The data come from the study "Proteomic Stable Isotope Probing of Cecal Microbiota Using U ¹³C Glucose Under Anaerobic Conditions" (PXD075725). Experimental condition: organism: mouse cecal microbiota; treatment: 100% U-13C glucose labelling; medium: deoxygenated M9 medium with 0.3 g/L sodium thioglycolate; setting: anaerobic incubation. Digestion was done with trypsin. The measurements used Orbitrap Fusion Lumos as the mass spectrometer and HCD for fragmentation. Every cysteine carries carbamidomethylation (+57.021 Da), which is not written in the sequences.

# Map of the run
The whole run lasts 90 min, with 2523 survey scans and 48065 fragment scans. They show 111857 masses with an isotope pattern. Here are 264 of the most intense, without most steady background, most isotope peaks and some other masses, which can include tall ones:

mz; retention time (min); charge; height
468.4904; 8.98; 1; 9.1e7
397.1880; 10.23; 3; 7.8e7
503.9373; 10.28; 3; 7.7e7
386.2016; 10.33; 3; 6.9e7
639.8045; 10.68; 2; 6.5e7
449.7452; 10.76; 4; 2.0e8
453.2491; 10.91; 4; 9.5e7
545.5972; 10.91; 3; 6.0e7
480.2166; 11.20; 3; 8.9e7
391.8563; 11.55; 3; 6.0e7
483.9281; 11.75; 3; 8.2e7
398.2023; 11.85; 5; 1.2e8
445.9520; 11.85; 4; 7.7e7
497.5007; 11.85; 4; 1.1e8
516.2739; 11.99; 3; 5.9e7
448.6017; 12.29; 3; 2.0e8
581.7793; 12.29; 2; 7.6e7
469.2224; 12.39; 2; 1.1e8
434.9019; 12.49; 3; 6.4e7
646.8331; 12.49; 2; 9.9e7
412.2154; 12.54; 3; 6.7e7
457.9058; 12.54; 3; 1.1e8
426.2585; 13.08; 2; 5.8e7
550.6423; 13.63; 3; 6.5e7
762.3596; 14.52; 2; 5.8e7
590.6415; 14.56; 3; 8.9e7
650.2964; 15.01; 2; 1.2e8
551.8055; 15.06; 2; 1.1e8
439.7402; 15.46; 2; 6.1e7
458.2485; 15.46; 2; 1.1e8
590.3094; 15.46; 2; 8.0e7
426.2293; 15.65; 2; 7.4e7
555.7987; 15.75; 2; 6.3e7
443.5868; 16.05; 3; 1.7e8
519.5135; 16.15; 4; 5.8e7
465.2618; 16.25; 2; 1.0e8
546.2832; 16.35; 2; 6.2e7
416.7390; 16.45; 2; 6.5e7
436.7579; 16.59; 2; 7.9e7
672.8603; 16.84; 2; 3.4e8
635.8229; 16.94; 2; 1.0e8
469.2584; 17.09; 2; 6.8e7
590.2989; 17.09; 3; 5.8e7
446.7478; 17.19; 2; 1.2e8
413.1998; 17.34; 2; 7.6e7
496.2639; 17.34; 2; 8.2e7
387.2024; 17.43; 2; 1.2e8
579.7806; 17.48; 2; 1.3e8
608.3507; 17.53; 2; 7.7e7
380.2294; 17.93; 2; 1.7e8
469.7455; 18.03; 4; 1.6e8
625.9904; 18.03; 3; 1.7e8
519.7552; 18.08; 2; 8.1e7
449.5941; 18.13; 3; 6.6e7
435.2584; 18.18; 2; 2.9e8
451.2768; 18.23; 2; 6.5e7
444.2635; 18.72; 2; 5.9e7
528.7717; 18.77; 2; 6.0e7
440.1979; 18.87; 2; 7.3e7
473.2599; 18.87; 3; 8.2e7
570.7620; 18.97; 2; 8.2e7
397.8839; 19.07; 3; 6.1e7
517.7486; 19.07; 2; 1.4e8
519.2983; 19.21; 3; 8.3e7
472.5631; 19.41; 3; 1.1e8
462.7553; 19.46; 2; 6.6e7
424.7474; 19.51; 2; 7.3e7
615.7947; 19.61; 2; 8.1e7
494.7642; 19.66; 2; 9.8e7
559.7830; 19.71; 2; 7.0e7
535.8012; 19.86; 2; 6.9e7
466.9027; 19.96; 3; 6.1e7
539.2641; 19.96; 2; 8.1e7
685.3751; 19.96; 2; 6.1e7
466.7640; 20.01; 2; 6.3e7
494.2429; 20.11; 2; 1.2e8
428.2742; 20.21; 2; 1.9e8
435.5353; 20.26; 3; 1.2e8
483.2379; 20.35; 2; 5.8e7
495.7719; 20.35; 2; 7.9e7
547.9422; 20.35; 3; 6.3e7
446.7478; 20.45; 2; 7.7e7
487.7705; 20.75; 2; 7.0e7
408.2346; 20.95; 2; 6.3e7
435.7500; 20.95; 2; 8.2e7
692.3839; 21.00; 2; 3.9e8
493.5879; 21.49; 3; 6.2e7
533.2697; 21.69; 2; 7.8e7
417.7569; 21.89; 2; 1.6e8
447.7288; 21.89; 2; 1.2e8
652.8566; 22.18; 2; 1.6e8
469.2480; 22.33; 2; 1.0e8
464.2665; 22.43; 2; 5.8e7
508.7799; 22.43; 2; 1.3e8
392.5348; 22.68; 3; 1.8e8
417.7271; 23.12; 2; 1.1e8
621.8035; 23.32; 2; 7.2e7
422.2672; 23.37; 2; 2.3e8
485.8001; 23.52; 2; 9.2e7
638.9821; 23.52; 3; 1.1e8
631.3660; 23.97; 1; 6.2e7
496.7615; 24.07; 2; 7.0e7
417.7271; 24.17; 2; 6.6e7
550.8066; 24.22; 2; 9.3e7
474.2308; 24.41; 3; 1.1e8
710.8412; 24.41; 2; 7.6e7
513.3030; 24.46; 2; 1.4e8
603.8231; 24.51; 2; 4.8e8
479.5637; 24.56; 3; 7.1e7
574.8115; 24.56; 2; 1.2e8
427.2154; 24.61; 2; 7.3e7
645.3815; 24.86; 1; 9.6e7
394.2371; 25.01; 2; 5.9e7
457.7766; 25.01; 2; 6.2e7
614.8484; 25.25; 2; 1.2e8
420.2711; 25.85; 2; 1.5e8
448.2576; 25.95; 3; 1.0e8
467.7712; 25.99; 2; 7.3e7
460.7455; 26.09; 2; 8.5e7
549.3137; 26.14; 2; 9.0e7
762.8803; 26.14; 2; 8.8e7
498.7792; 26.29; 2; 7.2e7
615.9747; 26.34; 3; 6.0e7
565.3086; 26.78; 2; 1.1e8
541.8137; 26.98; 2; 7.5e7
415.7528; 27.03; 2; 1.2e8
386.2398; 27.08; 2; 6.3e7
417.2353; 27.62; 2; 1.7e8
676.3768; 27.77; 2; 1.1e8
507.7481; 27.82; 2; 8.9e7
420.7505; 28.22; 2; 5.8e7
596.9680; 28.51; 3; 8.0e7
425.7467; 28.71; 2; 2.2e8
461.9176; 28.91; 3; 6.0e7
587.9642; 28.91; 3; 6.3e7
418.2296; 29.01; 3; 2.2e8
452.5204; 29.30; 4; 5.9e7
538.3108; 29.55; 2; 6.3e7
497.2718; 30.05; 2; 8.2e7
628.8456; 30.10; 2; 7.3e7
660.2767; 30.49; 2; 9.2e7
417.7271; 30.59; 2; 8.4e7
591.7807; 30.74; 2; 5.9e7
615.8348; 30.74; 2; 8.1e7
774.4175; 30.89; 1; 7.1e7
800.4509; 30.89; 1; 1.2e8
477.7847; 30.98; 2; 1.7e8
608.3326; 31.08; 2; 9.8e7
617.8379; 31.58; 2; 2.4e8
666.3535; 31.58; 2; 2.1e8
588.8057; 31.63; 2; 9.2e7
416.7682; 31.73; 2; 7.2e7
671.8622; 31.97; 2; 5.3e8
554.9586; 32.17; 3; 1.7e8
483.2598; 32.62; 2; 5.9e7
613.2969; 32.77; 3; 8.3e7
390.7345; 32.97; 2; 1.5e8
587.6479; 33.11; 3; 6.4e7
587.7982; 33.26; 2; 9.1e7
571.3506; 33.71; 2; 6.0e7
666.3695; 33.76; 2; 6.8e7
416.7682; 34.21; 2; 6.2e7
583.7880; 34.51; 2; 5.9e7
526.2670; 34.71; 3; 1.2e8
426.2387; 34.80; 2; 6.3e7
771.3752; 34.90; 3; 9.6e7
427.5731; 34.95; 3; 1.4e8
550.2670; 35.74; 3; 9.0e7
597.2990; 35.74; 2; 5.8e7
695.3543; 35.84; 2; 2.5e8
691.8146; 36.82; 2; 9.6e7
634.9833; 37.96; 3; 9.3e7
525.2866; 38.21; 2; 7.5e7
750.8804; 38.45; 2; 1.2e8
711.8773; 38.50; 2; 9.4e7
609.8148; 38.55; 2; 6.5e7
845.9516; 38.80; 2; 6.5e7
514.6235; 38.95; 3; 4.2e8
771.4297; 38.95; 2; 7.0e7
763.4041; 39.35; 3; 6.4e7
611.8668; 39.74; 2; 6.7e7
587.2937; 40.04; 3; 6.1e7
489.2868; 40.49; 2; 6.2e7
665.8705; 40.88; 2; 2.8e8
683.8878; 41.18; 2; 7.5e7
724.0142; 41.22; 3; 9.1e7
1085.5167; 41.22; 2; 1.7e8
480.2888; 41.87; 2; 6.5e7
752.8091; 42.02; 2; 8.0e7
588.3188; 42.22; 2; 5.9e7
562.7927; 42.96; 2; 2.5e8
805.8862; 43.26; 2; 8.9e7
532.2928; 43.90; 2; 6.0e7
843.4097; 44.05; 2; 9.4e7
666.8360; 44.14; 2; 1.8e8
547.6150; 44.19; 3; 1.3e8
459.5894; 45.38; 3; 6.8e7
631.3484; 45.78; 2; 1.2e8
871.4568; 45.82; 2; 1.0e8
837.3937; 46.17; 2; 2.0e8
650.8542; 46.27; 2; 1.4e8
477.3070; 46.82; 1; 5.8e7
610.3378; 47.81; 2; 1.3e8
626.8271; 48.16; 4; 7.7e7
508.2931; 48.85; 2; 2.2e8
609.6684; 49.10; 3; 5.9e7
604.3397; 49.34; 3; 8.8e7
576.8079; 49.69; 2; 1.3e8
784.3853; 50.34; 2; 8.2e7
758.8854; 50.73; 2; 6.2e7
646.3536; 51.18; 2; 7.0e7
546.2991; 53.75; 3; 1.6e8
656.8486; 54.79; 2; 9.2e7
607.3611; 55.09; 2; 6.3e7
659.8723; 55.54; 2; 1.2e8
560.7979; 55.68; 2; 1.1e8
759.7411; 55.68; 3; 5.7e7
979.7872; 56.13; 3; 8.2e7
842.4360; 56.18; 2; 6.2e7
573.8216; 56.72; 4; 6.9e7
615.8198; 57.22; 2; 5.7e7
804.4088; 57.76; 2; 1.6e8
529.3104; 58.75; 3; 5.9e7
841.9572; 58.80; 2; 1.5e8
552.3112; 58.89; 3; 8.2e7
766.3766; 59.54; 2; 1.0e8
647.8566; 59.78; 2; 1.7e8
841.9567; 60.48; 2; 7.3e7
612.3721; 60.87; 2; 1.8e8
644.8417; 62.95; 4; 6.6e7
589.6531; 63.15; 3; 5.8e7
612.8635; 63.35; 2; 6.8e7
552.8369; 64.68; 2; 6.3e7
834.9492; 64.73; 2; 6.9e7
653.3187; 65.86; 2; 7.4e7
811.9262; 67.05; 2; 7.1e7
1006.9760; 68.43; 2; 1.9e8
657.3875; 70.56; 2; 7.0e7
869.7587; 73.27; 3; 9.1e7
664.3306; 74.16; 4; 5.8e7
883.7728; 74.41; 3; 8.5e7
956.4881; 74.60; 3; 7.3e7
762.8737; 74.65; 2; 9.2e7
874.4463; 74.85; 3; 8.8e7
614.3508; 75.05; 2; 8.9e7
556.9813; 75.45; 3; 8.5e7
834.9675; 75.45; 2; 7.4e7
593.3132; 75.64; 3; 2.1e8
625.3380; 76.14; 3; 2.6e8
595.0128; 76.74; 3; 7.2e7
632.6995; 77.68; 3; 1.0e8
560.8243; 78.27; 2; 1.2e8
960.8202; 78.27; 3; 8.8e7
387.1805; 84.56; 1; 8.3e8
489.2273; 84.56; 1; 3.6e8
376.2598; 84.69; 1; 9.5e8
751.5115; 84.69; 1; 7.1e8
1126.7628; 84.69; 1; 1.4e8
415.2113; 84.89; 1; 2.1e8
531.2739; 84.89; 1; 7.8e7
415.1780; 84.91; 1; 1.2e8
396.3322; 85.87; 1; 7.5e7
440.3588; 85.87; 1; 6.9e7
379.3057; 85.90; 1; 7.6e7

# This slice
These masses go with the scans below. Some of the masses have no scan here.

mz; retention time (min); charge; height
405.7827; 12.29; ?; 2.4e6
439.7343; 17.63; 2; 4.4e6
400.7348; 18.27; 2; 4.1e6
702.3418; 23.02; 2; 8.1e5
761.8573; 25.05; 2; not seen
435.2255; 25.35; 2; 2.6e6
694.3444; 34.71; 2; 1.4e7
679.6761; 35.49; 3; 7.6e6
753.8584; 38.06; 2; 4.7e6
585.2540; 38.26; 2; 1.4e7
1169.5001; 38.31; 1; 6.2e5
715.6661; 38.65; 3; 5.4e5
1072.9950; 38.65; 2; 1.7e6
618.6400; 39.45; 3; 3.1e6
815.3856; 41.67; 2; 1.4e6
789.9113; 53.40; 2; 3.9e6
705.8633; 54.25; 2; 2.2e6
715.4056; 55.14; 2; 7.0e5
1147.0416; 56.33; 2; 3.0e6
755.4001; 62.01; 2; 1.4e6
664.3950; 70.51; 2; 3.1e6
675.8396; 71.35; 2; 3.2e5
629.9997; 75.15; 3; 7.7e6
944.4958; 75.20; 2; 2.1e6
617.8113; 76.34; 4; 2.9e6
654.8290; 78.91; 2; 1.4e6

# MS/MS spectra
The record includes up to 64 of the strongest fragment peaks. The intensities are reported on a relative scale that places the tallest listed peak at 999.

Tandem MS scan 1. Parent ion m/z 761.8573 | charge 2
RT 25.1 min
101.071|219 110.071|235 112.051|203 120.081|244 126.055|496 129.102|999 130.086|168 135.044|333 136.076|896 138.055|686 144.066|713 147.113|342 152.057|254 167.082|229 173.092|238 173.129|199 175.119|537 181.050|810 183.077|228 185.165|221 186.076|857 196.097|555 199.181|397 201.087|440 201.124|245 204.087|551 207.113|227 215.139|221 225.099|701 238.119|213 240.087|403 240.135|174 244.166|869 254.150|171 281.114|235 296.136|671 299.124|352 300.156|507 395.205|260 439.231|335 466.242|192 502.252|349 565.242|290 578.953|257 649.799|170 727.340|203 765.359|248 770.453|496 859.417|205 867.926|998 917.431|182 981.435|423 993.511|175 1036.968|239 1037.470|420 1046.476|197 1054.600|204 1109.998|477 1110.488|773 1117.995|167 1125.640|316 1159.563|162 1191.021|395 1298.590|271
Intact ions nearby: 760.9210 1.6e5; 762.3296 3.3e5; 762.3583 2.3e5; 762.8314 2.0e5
Possible peptides:
1. EAVIESESLGEM[Oxidation]GR (near certain)
Interpreted peaks: 173.092 is a2, 175.119 is y1, 183.077 is b2-H2O, 201.087 is b2, 300.156 is b3, 565.242 is y5, 765.359 is y7, 917.431 is y9-CH4SO, 981.435 is y9, 1046.476 is y10-CH4SO, 1159.563 is y11-CH4SO
Further peaks fit a co-eluting peptide: SHAVANGIPVVSVNR (2+), giving 225.099 is b2, 296.136 is b3, 395.205 is b4, 466.242 is b5, 770.453 is y7, 1054.600 is y10, 1125.640 is y11

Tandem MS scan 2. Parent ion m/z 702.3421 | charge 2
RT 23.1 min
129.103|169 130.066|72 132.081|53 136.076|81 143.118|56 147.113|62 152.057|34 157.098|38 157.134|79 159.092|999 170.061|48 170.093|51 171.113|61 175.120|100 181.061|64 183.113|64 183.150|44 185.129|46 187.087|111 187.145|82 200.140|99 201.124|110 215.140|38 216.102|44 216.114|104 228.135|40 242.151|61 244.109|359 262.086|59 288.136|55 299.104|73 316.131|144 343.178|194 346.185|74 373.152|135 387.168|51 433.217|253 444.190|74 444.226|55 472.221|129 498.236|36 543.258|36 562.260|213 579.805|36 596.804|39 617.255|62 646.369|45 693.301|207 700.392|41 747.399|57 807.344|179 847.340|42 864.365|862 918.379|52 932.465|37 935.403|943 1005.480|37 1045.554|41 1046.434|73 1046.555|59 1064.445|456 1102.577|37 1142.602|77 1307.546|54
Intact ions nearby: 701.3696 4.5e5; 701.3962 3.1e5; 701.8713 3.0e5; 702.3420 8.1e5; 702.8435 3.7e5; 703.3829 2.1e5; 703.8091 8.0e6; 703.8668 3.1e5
Possible peptides:
1. NM[Oxidation]PIEMQAAQVR (very likely)
Interpreted peaks: 175.120 is y1, 262.086 is b2, 444.226 is a4, 472.221 is b4, 932.465 is y8, 1045.554 is y9, 1142.602 is y10

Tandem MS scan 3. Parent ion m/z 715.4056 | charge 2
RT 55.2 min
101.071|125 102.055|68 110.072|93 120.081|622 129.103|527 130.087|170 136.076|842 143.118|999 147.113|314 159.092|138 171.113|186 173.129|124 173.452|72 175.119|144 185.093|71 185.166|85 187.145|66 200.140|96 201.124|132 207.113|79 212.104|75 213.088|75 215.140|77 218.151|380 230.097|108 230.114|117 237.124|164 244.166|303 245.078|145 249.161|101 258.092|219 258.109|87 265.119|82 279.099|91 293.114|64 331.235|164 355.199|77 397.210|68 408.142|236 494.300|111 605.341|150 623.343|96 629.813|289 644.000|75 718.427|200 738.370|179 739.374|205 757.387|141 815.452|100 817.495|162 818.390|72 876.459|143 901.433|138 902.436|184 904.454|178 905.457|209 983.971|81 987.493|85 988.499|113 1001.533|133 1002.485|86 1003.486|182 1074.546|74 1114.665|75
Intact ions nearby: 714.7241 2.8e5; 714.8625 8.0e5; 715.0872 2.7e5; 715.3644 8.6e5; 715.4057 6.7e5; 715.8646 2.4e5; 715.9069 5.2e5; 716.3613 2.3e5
Possible peptides:
1. LSDPSLVIYAPVR (near certain)
Interpreted peaks: 136.076 is immonium Y, 173.129 is a2, 175.119 is y1, 201.124 is b2, 605.341 is y5, 718.427 is y6, 817.495 is y7, 1114.665 is y10

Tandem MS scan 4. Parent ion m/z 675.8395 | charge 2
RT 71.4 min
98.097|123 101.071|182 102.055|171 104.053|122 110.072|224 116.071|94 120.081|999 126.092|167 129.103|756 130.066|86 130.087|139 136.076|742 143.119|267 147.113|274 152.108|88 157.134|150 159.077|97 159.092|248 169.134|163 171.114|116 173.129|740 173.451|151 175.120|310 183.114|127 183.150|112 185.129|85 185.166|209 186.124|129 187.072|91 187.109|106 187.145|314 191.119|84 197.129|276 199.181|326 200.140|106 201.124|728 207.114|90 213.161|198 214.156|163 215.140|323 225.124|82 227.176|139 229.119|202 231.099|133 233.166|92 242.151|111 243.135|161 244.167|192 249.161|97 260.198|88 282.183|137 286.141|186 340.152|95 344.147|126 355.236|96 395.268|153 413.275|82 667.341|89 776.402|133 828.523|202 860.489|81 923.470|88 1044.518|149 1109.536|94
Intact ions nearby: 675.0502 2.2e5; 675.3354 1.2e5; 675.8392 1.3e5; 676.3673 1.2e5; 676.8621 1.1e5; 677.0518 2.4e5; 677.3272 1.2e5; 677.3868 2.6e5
Possible peptides: unknown

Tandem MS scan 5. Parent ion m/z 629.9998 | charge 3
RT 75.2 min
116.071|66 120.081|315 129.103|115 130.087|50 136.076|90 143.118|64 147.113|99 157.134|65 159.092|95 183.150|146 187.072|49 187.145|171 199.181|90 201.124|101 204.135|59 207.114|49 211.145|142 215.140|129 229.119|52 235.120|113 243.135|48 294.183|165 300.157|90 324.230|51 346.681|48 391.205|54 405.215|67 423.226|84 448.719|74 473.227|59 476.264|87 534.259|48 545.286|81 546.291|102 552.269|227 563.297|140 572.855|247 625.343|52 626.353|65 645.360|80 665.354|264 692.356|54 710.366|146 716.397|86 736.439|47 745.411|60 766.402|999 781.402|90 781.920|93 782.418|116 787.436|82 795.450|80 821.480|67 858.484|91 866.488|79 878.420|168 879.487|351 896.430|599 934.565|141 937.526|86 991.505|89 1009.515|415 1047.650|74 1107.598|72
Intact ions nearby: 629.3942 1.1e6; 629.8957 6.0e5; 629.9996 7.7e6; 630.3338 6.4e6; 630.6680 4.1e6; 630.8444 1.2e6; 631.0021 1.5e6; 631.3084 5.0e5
Possible peptides:
1. HPLQSFADLITIEEFK (near certain)
Interpreted peaks: 120.081 is immonium F, 129.103 is y1-H2O, 130.087 is y1-NH3, 147.113 is y1, 183.150 is internal PL-CO, 187.072 is internal AD, 187.145 is internal IT-CO, 201.124 is internal DL-CO, 211.145 is internal PL, 215.140 is internal IT, 229.119 is internal DL, 235.120 is b2, 243.135 is internal IE, 294.183 is y2, 300.157 is internal ADL, 346.681 is b6-H2O++, 391.205 is b7++, 405.215 is y3-H2O, 423.226 is y3, 448.719 is b8++, 473.227 is internal TIEE, 476.264 is b4, 534.259 is y4-H2O, 545.286 is b5-H2O, 552.269 is y4, 563.297 is b5, 665.354 is y5, 692.356 is b6-H2O, 710.366 is b6, 766.402 is y6, 781.402 is b7, 878.420 is b8-H2O, 879.487 is y7, 896.430 is b8, 991.505 is b9-H2O, 1009.515 is b9, 1107.598 is y9

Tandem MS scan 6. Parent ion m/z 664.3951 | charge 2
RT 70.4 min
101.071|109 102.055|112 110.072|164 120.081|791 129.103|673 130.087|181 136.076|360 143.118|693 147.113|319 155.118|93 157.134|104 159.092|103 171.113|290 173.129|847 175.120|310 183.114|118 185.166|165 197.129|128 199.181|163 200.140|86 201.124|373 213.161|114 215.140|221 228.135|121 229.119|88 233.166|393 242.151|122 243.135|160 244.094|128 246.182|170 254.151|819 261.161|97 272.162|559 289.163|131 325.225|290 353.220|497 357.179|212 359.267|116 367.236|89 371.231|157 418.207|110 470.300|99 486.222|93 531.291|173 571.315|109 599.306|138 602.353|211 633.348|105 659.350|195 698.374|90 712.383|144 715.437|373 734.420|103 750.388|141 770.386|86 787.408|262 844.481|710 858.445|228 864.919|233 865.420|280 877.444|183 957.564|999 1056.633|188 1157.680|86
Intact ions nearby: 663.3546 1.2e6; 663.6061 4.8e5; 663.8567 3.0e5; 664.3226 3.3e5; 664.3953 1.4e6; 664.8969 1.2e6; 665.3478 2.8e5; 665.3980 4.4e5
Possible peptides: no peptide assigned

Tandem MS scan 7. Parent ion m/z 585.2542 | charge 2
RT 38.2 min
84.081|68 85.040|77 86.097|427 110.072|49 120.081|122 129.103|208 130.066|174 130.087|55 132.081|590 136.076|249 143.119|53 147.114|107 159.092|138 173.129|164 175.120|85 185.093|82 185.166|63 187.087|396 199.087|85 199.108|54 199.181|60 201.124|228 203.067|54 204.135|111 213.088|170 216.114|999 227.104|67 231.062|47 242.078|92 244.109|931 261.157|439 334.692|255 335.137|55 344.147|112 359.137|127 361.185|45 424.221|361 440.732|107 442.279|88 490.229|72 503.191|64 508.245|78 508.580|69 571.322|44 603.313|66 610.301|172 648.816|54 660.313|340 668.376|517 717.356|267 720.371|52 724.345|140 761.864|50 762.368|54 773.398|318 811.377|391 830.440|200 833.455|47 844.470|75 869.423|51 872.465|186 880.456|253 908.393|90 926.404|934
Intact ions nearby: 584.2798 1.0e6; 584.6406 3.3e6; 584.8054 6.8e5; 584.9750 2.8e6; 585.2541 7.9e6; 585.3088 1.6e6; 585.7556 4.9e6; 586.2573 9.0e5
Possible peptides:
1. GWDSNWYGGK (near certain)
Interpreted peaks: 84.081 is immonium K-NH3, 129.103 is y1-H2O, 130.087 is y1-NH3, 136.076 is immonium Y, 147.114 is y1, 159.092 is immonium W, 203.067 is internal DS, 204.135 is y2, 216.114 is a2, 244.109 is b2, 261.157 is y3, 359.137 is b3, 424.221 is y4, 503.191 is internal WDSN, 610.301 is y5, 724.345 is y6, 811.377 is y7, 908.393 is y8-H2O, 926.404 is y8
Further peaks fit a co-eluting peptide: QRPYDIVPDPEVAPR (3+), giving 175.120 is y1, 442.279 is y4, 571.322 is y5, 660.313 is b5, 668.376 is y6, 773.398 is b6, 872.465 is b7, 880.456 is y8

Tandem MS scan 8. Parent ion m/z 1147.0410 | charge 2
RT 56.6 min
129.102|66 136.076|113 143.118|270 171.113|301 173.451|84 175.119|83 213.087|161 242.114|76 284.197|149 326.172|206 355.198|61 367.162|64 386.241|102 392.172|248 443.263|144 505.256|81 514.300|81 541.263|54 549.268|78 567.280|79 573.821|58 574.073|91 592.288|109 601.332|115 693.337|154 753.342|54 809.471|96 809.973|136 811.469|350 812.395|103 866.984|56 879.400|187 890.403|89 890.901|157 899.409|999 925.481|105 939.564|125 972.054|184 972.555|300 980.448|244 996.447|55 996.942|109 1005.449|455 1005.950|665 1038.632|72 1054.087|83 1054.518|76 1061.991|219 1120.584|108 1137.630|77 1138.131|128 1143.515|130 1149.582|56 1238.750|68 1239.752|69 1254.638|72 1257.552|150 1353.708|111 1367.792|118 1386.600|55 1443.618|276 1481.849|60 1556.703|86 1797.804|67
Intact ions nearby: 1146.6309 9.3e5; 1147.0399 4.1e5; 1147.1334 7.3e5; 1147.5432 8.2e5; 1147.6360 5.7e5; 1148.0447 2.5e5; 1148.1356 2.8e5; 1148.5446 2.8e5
Possible peptides:
1. AVLPDPGSLGENYTGETSIGCR (near certain)
Interpreted peaks: 136.076 is immonium Y, 143.118 is a2, 171.113 is b2, 175.119 is y1, 213.087 is internal PD, 242.114 is internal PGS, 284.197 is b3, 326.172 is internal LPD, 355.198 is internal PGSL, 367.162 is internal PDPG, 392.172 is y3, 505.256 is y4, 541.263 is internal PGSLGE, 567.280 is internal PDPGSL, 592.288 is y5, 693.337 is y6, 879.400 is y8, 890.403 is y17-H2O++, 890.901 is y17-NH3++, 899.409 is y17++, 980.448 is y9, 996.447 is y19-H2O++, 996.942 is y19-NH3++, 1005.449 is y19++, 1005.950 is y19++ isotope, 1061.991 is y20++, 1143.515 is y10, 1257.552 is y11, 1386.600 is y12, 1443.618 is y13, 1556.703 is y14, 1797.804 is y17
Further peaks fit a co-eluting peptide: VSYPIDHIESIVKPISAGPAAK (2+), giving 386.241 is y4, 443.263 is y5, 514.300 is y6, 601.332 is y7, 811.469 is y9, 812.395 is b7, 925.481 is b8, 939.564 is y10, 1038.632 is y11, 1054.518 is b9, 1238.750 is y13, 1254.638 is b11, 1353.708 is b12, 1367.792 is y14

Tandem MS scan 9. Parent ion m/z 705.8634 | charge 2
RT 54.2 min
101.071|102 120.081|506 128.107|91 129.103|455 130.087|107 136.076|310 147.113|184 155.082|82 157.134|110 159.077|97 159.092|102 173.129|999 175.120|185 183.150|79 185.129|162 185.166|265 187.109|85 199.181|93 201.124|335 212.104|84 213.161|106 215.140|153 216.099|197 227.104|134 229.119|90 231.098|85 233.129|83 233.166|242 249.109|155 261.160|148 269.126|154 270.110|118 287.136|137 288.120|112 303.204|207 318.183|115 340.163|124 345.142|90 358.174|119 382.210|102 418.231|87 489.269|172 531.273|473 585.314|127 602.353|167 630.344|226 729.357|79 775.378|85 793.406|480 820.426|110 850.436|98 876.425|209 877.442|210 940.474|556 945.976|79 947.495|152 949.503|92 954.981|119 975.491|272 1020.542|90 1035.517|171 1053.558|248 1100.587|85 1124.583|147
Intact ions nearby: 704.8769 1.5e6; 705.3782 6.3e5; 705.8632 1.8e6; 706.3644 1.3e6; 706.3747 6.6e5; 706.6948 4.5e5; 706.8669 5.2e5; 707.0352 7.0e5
Possible peptides:
1. ASAGALFYVPVCR (near certain)
Interpreted peaks: 120.081 is immonium F, 136.076 is immonium Y, 159.077 is b2, 175.120 is y1, 212.104 is b3-H2O, 216.099 is internal SAG, 269.126 is b4-H2O, 287.136 is b4, 340.163 is b5-H2O, 358.174 is b5, 531.273 is y4, 630.344 is y5, 793.406 is y6, 940.474 is y7, 1053.558 is y8

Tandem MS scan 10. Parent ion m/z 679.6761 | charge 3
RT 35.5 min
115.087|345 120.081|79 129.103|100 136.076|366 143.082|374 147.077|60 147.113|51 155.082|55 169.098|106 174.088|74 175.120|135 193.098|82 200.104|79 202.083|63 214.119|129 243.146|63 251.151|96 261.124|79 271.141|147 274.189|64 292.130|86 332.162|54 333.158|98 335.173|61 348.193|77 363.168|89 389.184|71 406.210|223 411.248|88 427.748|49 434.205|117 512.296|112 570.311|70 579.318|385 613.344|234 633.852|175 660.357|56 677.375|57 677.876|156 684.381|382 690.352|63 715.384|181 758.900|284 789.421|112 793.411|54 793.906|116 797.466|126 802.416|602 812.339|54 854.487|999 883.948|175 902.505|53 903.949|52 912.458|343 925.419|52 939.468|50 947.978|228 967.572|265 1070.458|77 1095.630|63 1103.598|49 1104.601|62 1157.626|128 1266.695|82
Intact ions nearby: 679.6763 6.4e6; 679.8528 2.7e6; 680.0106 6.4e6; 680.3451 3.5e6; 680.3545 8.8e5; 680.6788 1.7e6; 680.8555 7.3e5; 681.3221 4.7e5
Possible peptides:
1. AAAGYSSYGNQIGLATTHVR (near certain)
Interpreted peaks: 115.087 is a2, 136.076 is immonium Y, 143.082 is b2, 175.120 is y1, 200.104 is internal AAG, 214.119 is b3, 243.146 is a4, 271.141 is b4, 274.189 is y2, 292.130 is internal AGY, 363.168 is internal AAGY, 406.210 is a5, 411.248 is y3, 427.748 is y8++, 434.205 is b5, 512.296 is y4, 613.344 is y5, 633.852 is y12++, 684.381 is y6, 715.384 is y13++, 758.900 is y14++, 793.411 is y15-H2O++, 793.906 is y15-NH3++, 797.466 is y7, 802.416 is y15++, 854.487 is y8, 883.948 is y16++, 903.949 is y17-NH3++, 912.458 is y17++, 939.468 is y18-NH3++, 947.978 is y18++, 967.572 is y9, 1070.458 is b11, 1095.630 is y10, 1266.695 is y12

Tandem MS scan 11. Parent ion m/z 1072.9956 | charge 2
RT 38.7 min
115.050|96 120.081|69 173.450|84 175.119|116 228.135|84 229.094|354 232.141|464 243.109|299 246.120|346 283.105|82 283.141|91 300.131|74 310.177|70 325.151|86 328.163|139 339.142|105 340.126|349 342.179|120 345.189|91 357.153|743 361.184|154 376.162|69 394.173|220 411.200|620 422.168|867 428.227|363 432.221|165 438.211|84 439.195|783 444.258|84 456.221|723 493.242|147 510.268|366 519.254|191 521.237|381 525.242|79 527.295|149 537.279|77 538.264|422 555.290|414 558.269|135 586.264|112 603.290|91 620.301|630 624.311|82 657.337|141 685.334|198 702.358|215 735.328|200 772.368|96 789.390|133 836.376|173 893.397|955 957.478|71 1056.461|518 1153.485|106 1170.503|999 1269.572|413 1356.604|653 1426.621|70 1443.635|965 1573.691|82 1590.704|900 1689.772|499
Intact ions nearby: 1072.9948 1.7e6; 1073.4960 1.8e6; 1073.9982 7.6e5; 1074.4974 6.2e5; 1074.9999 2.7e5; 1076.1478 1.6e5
Possible peptides:
1. GGNQVVFSSVNYGTDTSAEGR (near certain)
Interpreted peaks: 115.050 is b2, 120.081 is immonium F, 175.119 is y1, 228.135 is internal QV, 229.094 is b3, 232.141 is y2, 243.109 is internal NQ, 300.131 is internal GNQ, 339.142 is b4-H2O, 340.126 is b4-NH3, 342.179 is internal NQV, 357.153 is b4, 361.184 is y3, 428.227 is a5, 432.221 is y4, 438.211 is b5-H2O, 439.195 is b5-NH3, 456.221 is b5, 519.254 is y5, 527.295 is a6, 537.279 is b6-H2O, 538.264 is b6-NH3, 555.290 is b6, 620.301 is y6, 685.334 is b7-NH3, 702.358 is b7, 735.328 is y7, 772.368 is b8-NH3, 789.390 is b8, 836.376 is y8, 893.397 is y9, 957.478 is b10-H2O, 1056.461 is y10, 1153.485 is y11-NH3, 1170.503 is y11, 1269.572 is y12, 1356.604 is y13, 1426.621 is y14-NH3, 1443.635 is y14, 1573.691 is y15-NH3, 1590.704 is y15, 1689.772 is y16

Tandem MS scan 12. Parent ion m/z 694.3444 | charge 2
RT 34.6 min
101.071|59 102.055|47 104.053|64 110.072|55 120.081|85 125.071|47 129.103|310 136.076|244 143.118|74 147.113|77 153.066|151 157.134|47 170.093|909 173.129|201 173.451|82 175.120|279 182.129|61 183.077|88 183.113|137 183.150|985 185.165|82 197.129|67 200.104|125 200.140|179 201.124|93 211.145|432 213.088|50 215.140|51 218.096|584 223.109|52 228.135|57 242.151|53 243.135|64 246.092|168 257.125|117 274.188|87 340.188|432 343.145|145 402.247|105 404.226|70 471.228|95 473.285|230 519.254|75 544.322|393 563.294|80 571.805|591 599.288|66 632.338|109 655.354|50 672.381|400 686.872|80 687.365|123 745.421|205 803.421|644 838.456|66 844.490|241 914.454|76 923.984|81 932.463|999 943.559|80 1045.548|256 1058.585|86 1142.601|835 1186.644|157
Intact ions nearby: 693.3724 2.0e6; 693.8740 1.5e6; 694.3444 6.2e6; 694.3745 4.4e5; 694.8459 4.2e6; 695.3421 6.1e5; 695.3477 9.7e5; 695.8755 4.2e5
Against scan 2, the neutral mass is about 16.00 Da lighter. The peaks in common include scan 2's y1, y8, y9 and y10. Moved by the same mass: scan 2's b2 to 246.092.
Possible peptides:
1. NMPIEMQAAQVR (near certain)
Interpreted peaks: 101.071 is immonium Q, 102.055 is immonium E, 104.053 is immonium M, 175.120 is y1, 183.150 is internal PI-CO, 200.140 is internal QV-CO, 211.145 is internal PI, 215.140 is internal IE-CO, 218.096 is a2, 228.135 is internal QV, 243.135 is internal IE, 246.092 is b2, 274.188 is y2, 340.188 is internal PIE, 343.145 is b3, 402.247 is y3, 471.228 is internal MPIE, 473.285 is y4, 544.322 is y5, 563.294 is y10-NH3++, 571.805 is y10++, 599.288 is internal PIEMQ, 655.354 is y6-NH3, 672.381 is y6, 803.421 is y7, 914.454 is y8-H2O, 932.463 is y8, 1045.548 is y9, 1142.601 is y10
Further peaks fit a co-eluting peptide: AQGADVVIIDTAGR (2+), giving 200.104 is b2, 257.125 is b3, 404.226 is y4, 519.254 is y5, 632.338 is y6, 745.421 is y7, 844.490 is y8, 943.559 is y9, 1058.585 is y10, 1186.644 is y12

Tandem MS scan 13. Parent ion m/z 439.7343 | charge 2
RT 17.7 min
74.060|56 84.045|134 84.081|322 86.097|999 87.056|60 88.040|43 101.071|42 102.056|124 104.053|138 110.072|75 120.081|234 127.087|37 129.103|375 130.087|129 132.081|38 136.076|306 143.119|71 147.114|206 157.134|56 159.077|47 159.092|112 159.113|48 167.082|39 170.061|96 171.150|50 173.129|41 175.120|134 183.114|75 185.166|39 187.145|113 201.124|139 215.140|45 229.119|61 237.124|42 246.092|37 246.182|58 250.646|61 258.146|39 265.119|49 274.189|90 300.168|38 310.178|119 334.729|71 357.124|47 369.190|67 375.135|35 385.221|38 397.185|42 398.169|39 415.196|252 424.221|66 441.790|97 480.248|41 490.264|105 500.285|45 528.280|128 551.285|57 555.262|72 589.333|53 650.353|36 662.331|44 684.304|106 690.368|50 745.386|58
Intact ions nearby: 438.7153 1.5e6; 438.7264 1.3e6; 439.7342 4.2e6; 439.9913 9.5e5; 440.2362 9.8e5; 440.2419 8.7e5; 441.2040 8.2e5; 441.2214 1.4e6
Possible peptides:
1. EVVAFGEK (likely)
Interpreted peaks: 84.045 is immonium E-H2O, 84.081 is immonium K-NH3, 102.056 is a1, 120.081 is immonium F, 129.103 is y1-H2O, 130.087 is y1-NH3, 147.114 is y1, 201.124 is a2, 229.119 is b2, 258.146 is y2-H2O, 310.178 is b3-H2O, 480.248 is y4, 528.280 is b5-H2O, 551.285 is y5, 650.353 is y6

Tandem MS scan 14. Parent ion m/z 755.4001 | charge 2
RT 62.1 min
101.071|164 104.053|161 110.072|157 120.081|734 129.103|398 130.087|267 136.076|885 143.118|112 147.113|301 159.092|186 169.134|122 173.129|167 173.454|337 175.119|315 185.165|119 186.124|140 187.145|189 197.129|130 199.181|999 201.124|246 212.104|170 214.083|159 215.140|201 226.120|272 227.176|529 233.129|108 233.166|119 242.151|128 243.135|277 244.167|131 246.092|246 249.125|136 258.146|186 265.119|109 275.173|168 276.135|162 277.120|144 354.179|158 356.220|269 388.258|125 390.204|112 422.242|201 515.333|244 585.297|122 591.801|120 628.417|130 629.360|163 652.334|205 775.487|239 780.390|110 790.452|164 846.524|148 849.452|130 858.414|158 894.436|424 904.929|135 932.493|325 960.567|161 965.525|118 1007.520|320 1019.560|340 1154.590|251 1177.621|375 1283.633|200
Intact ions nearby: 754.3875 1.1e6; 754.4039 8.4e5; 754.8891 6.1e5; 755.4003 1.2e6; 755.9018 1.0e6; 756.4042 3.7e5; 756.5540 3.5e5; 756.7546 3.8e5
Possible peptides:
1. ILEFLNQTEFQK (near certain)
Interpreted peaks: 101.071 is immonium Q, 120.081 is immonium F, 129.103 is y1-H2O, 130.087 is y1-NH3, 147.113 is y1, 199.181 is a2, 227.176 is b2, 258.146 is y2-NH3, 275.173 is y2, 356.220 is b3, 390.204 is internal LEF, 422.242 is y3, 652.334 is y5, 780.390 is y6, 894.436 is y7, 1007.520 is y8, 1154.590 is y9, 1283.633 is y10

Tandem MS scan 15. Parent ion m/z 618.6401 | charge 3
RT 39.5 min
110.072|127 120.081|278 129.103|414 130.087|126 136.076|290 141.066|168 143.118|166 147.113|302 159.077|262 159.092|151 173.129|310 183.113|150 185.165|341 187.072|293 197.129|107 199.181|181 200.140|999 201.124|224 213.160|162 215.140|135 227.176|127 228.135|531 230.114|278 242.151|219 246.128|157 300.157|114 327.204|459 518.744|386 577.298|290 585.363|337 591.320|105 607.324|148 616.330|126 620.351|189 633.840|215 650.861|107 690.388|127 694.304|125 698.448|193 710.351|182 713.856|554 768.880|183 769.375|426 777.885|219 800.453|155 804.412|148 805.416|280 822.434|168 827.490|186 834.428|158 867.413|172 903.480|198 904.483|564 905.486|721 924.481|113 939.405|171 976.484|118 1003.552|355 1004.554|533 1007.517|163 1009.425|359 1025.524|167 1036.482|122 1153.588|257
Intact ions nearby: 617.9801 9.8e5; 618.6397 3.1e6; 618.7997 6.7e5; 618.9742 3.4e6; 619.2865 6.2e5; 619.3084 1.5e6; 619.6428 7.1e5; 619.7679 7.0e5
Possible peptides:
1. GEIQCIGATTLDEYRK (toss-up)
2. GELQCIGATTLDEYRK (toss-up)
3. GEIQCIGATTIDEYRK (long shot)
Mass alone cannot separate the I and L versions.
Interpreted peaks for the first candidate: 129.103 is y1-H2O, 130.087 is y1-NH3, 136.076 is immonium Y, 147.113 is y1, 159.077 is a2, 187.072 is b2, 230.114 is internal GAT, 242.151 is internal IGA, 300.157 is b3, 577.298 is y10++, 633.840 is y11++, 710.351 is y5, 713.856 is y12++, 768.880 is y13-H2O++, 769.375 is y13-NH3++, 777.885 is y13++, 805.416 is y6-H2O, 834.428 is y14++, 924.481 is y7, 1007.517 is y8-H2O, 1025.524 is y8, 1153.588 is y10

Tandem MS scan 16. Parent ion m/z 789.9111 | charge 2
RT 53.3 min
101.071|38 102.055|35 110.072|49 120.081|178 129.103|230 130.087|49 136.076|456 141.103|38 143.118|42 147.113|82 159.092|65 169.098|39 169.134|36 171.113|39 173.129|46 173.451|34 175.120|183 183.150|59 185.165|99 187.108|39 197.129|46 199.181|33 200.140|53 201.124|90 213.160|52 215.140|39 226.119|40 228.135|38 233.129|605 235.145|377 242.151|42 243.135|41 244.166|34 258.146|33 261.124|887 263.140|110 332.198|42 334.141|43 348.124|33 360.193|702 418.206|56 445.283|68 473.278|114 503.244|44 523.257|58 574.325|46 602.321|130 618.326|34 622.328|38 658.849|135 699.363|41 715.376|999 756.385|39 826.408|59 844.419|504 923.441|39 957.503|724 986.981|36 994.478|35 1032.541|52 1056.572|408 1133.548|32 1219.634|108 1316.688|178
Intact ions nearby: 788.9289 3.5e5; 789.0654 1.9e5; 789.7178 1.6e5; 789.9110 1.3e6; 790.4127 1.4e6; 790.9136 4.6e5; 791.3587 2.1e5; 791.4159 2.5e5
Possible peptides:
1. YVPYVIEPSLGADR (near certain)
Interpreted peaks: 102.055 is immonium E, 136.076 is immonium Y, 143.118 is internal LG-CO, 169.134 is internal VP-CO, 171.113 is internal LG, 173.129 is internal SL-CO, 175.120 is y1, 185.165 is internal VI-CO, 197.129 is internal VP, 201.124 is internal SL, 213.160 is internal VI, 215.140 is internal IE-CO, 233.129 is internal PY-CO, 235.145 is a2, 242.151 is internal LGA, 243.135 is internal IE, 258.146 is internal SLG, 261.124 is internal PY, 263.140 is b2, 332.198 is a3, 360.193 is b3, 418.206 is y4, 473.278 is internal PYVI, 523.257 is b4, 602.321 is internal PYVIE, 618.326 is y6, 622.328 is b5, 658.849 is y12++, 715.376 is y7, 826.408 is y8-H2O, 844.419 is y8, 957.503 is y9, 1056.572 is y10, 1219.634 is y11, 1316.688 is y12

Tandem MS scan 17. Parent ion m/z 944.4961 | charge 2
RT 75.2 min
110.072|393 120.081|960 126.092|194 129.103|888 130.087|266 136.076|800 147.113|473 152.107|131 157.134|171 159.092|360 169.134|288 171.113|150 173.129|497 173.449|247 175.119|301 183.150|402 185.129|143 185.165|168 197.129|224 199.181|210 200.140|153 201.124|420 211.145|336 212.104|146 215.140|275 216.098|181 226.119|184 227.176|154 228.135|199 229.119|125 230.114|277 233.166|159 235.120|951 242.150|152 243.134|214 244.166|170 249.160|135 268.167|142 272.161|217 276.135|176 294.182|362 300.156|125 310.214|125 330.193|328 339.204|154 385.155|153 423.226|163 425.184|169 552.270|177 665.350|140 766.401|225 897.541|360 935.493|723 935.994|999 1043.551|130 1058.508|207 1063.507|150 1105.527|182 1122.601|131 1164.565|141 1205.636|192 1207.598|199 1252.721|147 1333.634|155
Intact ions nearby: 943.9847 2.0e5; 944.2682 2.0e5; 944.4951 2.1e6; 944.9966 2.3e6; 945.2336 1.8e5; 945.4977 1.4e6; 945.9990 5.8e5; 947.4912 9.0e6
The same neutral mass as scan 5, in a different charge state and at about the same time. Shared peaks include scan 5's b2, y1, y2, y3, y4, y5 and y6.
Possible peptides:
1. HPLQSFADLITIEEFK (very likely)
Interpreted peaks: 110.072 is immonium H, 120.081 is immonium F, 129.103 is y1-H2O, 130.087 is y1-NH3, 147.113 is y1, 235.120 is b2, 294.182 is y2, 300.156 is internal ADL, 330.193 is b3-H2O, 339.204 is internal PLQ, 423.226 is y3, 552.270 is y4, 665.350 is y5, 766.401 is y6, 935.493 is precursor-H2O++, 935.994 is precursor-NH3++, 1122.601 is b10, 1205.636 is b11-H2O

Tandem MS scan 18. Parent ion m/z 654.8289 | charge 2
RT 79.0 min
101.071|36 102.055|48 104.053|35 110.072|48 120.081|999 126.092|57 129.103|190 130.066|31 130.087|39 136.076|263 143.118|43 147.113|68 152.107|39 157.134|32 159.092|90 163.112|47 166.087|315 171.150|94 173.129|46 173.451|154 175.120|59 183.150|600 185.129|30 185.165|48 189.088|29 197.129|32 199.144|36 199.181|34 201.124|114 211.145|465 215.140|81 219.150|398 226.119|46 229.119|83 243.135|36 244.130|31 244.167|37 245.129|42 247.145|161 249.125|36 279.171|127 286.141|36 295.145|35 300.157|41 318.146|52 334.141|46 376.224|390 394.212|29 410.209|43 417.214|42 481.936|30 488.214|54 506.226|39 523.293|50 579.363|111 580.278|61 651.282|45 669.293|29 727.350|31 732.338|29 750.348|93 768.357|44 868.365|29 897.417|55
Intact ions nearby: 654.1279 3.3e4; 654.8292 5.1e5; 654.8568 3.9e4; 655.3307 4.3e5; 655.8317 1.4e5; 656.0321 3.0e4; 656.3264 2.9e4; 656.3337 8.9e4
Possible peptides:
1. FVYSTSTFPLF (very likely)
Interpreted peaks: 120.081 is immonium F, 136.076 is immonium Y, 166.087 is y1, 183.150 is internal PL-CO, 189.088 is internal ST, 211.145 is internal PL, 219.150 is a2, 245.129 is internal FP, 247.145 is b2, 249.125 is internal TF, 279.171 is y2, 376.224 is y3, 410.209 is b3, 523.293 is y4, 580.278 is b5-H2O, 768.357 is b7-H2O

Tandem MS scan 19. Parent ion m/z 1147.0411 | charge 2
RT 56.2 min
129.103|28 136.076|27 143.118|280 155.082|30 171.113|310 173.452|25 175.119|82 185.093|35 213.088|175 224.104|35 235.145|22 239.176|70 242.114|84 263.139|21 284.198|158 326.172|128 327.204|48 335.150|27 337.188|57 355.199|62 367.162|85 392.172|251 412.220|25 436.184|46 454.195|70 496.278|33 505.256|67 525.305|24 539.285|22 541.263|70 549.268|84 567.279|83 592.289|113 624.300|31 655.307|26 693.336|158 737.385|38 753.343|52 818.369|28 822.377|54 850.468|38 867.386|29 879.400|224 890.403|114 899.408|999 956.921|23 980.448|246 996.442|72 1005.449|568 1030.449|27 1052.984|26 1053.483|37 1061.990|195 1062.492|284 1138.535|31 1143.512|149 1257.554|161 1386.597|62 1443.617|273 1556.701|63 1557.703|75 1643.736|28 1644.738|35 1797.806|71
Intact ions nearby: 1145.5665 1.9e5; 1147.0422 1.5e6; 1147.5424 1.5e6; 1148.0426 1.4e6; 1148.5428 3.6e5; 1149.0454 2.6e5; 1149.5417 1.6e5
The same precursor as scan 8 and at about the same time. Recurring here: that scan's y11, y12, y13, y14, y17, y17++, y19++ and y20++.
Possible peptides:
1. AVLPDPGSLGENYTGETSIGCR (near certain)
Interpreted peaks: 136.076 is immonium Y, 143.118 is a2, 155.082 is internal PG, 171.113 is b2, 175.119 is y1, 185.093 is internal PD-CO, 213.088 is internal PD, 224.104 is internal PGS-H2O, 242.114 is internal PGS, 284.198 is b3, 326.172 is internal LPD, 335.150 is y2, 355.199 is internal PGSL, 367.162 is internal PDPG, 392.172 is y3, 412.220 is internal PGSLG, 436.184 is internal NYTG, 454.195 is internal PDPGS, 496.278 is b5, 505.256 is y4, 541.263 is internal PGSLGE, 567.279 is internal PDPGSL, 592.289 is y5, 693.336 is y6, 737.385 is b8, 822.377 is y7, 850.468 is b9, 879.400 is y8, 890.403 is y17-H2O++, 899.408 is y17++, 956.921 is y18++, 980.448 is y9, 996.442 is y19-H2O++, 1005.449 is y19++, 1052.984 is y20-H2O++, 1053.483 is y20-NH3++, 1061.990 is y20++, 1062.492 is y20++ isotope, 1138.535 is precursor-NH3++, 1143.512 is y10, 1257.554 is y11, 1386.597 is y12, 1443.617 is y13, 1556.701 is y14, 1557.703 is y14 isotope, 1643.736 is y15, 1644.738 is y15 isotope, 1797.806 is y17

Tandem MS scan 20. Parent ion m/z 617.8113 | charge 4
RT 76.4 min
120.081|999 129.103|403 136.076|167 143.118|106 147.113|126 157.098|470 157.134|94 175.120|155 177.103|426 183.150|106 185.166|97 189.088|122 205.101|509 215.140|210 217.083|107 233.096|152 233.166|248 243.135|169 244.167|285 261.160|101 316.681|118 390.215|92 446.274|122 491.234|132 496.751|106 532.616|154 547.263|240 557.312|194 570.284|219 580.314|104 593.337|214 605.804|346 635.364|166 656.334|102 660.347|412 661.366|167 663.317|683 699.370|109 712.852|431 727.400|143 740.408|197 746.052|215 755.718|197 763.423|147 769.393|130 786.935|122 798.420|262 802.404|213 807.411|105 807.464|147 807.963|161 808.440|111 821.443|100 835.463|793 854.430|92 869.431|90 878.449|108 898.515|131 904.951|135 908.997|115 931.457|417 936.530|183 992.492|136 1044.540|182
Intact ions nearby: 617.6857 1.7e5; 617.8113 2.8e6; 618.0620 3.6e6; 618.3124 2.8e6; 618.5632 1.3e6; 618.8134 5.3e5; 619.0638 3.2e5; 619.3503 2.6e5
Possible peptides:
1. TMADKLAAEIVDAFNDQGGAFKR (near certain)
Interpreted peaks: 120.081 is immonium F, 175.120 is y1, 205.101 is a2, 215.140 is internal EI-CO, 233.096 is b2, 243.135 is internal EI, 496.751 is y9++, 570.284 is y10++, 605.804 is y11++, 635.364 is y6, 656.334 is b13-H2O++, 663.317 is y12++, 712.852 is y13++, 746.052 is y21+++, 763.423 is y7, 769.393 is y14++, 869.431 is y16++, 878.449 is y8, 904.951 is y17++, 931.457 is b9, 992.492 is y9, 1044.540 is b10

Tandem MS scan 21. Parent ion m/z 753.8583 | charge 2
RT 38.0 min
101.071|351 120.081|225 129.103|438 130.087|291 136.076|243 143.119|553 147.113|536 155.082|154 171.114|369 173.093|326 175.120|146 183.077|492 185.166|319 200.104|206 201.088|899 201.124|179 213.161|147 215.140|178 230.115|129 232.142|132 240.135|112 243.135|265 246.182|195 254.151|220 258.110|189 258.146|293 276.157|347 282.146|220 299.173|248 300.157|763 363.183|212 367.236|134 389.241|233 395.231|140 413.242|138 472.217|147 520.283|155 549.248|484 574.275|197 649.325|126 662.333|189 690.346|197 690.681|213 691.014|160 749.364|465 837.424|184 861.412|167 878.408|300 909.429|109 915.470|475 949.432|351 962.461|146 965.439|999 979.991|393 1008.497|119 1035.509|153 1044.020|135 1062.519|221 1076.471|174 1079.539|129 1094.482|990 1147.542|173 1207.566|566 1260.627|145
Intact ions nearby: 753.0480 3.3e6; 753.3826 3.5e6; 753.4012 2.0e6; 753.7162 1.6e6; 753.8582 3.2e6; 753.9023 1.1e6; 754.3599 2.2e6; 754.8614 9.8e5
Against scan 1, the neutral mass is about 16.00 Da lighter. The peaks in common include that scan's b2, b3 and y1. Moved by the same mass: that scan's y5 to 549.248, y7 to 749.364, y9 to 965.439.
Possible peptides:
1. EAVIESESLGEMGR (near certain)
Interpreted peaks: 173.093 is a2, 175.120 is y1, 183.077 is b2-H2O, 185.166 is internal VI-CO, 201.088 is b2, 201.124 is internal SL, 213.161 is internal VI, 215.140 is internal IE-CO, 232.142 is y2, 240.135 is internal SLG-H2O, 243.135 is internal IE, 258.146 is internal SLG, 282.146 is b3-H2O, 300.157 is b3, 363.183 is y3, 395.231 is b4-H2O, 413.242 is b4, 549.248 is y5, 662.333 is y6, 749.364 is y7, 878.408 is y8, 965.439 is y9, 1076.471 is y10-H2O, 1094.482 is y10, 1207.566 is y11
Further peaks fit a co-eluting peptide: VAQEGVCRPVVLGNEEMIEK (3+), giving 147.113 is y1, 171.114 is b2, 276.157 is y2, 299.173 is b3, 389.241 is y3, 520.283 is y4, 649.325 is y5, 949.432 is y8, 1062.519 is y9

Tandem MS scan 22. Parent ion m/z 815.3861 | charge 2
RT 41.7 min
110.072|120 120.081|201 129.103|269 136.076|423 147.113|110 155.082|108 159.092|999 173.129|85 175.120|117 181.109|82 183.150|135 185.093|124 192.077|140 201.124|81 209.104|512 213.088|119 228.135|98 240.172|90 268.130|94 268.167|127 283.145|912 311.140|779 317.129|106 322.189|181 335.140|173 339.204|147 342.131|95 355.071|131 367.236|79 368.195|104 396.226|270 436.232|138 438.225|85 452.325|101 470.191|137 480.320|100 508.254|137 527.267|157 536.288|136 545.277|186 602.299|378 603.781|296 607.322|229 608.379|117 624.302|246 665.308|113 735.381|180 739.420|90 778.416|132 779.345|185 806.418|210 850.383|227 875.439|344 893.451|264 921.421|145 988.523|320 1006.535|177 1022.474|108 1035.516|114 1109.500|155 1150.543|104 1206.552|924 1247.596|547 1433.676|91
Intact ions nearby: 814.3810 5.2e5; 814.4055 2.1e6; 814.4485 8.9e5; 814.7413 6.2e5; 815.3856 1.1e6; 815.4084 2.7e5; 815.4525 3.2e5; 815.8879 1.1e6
Possible peptides:
1. YFIPSTAANGGDFNR (near certain)
Interpreted peaks: 120.081 is immonium F, 136.076 is immonium Y, 175.120 is y1, 283.145 is a2, 311.140 is b2, 396.226 is a3, 436.232 is y3, 603.781 is y12++, 665.308 is y6, 779.345 is y7, 850.383 is y8, 921.421 is y9, 1109.500 is y11, 1206.552 is y12

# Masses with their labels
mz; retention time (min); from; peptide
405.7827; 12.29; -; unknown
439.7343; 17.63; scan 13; EVVAFGEK (uncertain)
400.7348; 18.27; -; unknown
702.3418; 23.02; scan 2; NM[Oxidation]PIEMQAAQVR
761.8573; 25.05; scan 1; EAVIESESLGEM[Oxidation]GR
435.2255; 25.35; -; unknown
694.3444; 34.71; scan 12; NMPIEMQAAQVR
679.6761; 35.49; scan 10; AAAGYSSYGNQIGLATTHVR
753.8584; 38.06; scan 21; EAVIESESLGEMGR
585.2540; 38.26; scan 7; GWDSNWYGGK
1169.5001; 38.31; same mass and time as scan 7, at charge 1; GWDSNWYGGK
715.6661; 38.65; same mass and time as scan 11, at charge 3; GGNQVVFSSVNYGTDTSAEGR
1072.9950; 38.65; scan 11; GGNQVVFSSVNYGTDTSAEGR
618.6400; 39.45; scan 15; GEIQCIGATTLDEYRK (I or L uncertain)
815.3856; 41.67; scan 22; YFIPSTAANGGDFNR
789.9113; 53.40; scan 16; YVPYVIEPSLGADR
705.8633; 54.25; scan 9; ASAGALFYVPVCR
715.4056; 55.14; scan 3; LSDPSLVIYAPVR
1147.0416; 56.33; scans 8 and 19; AVLPDPGSLGENYTGETSIGCR
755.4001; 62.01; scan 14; ILEFLNQTEFQK
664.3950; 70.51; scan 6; unknown
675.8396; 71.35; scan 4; unknown
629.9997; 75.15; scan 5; HPLQSFADLITIEEFK
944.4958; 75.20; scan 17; HPLQSFADLITIEEFK
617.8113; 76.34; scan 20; TMADKLAAEIVDAFNDQGGAFKR
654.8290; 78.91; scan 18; FVYSTSTFPLF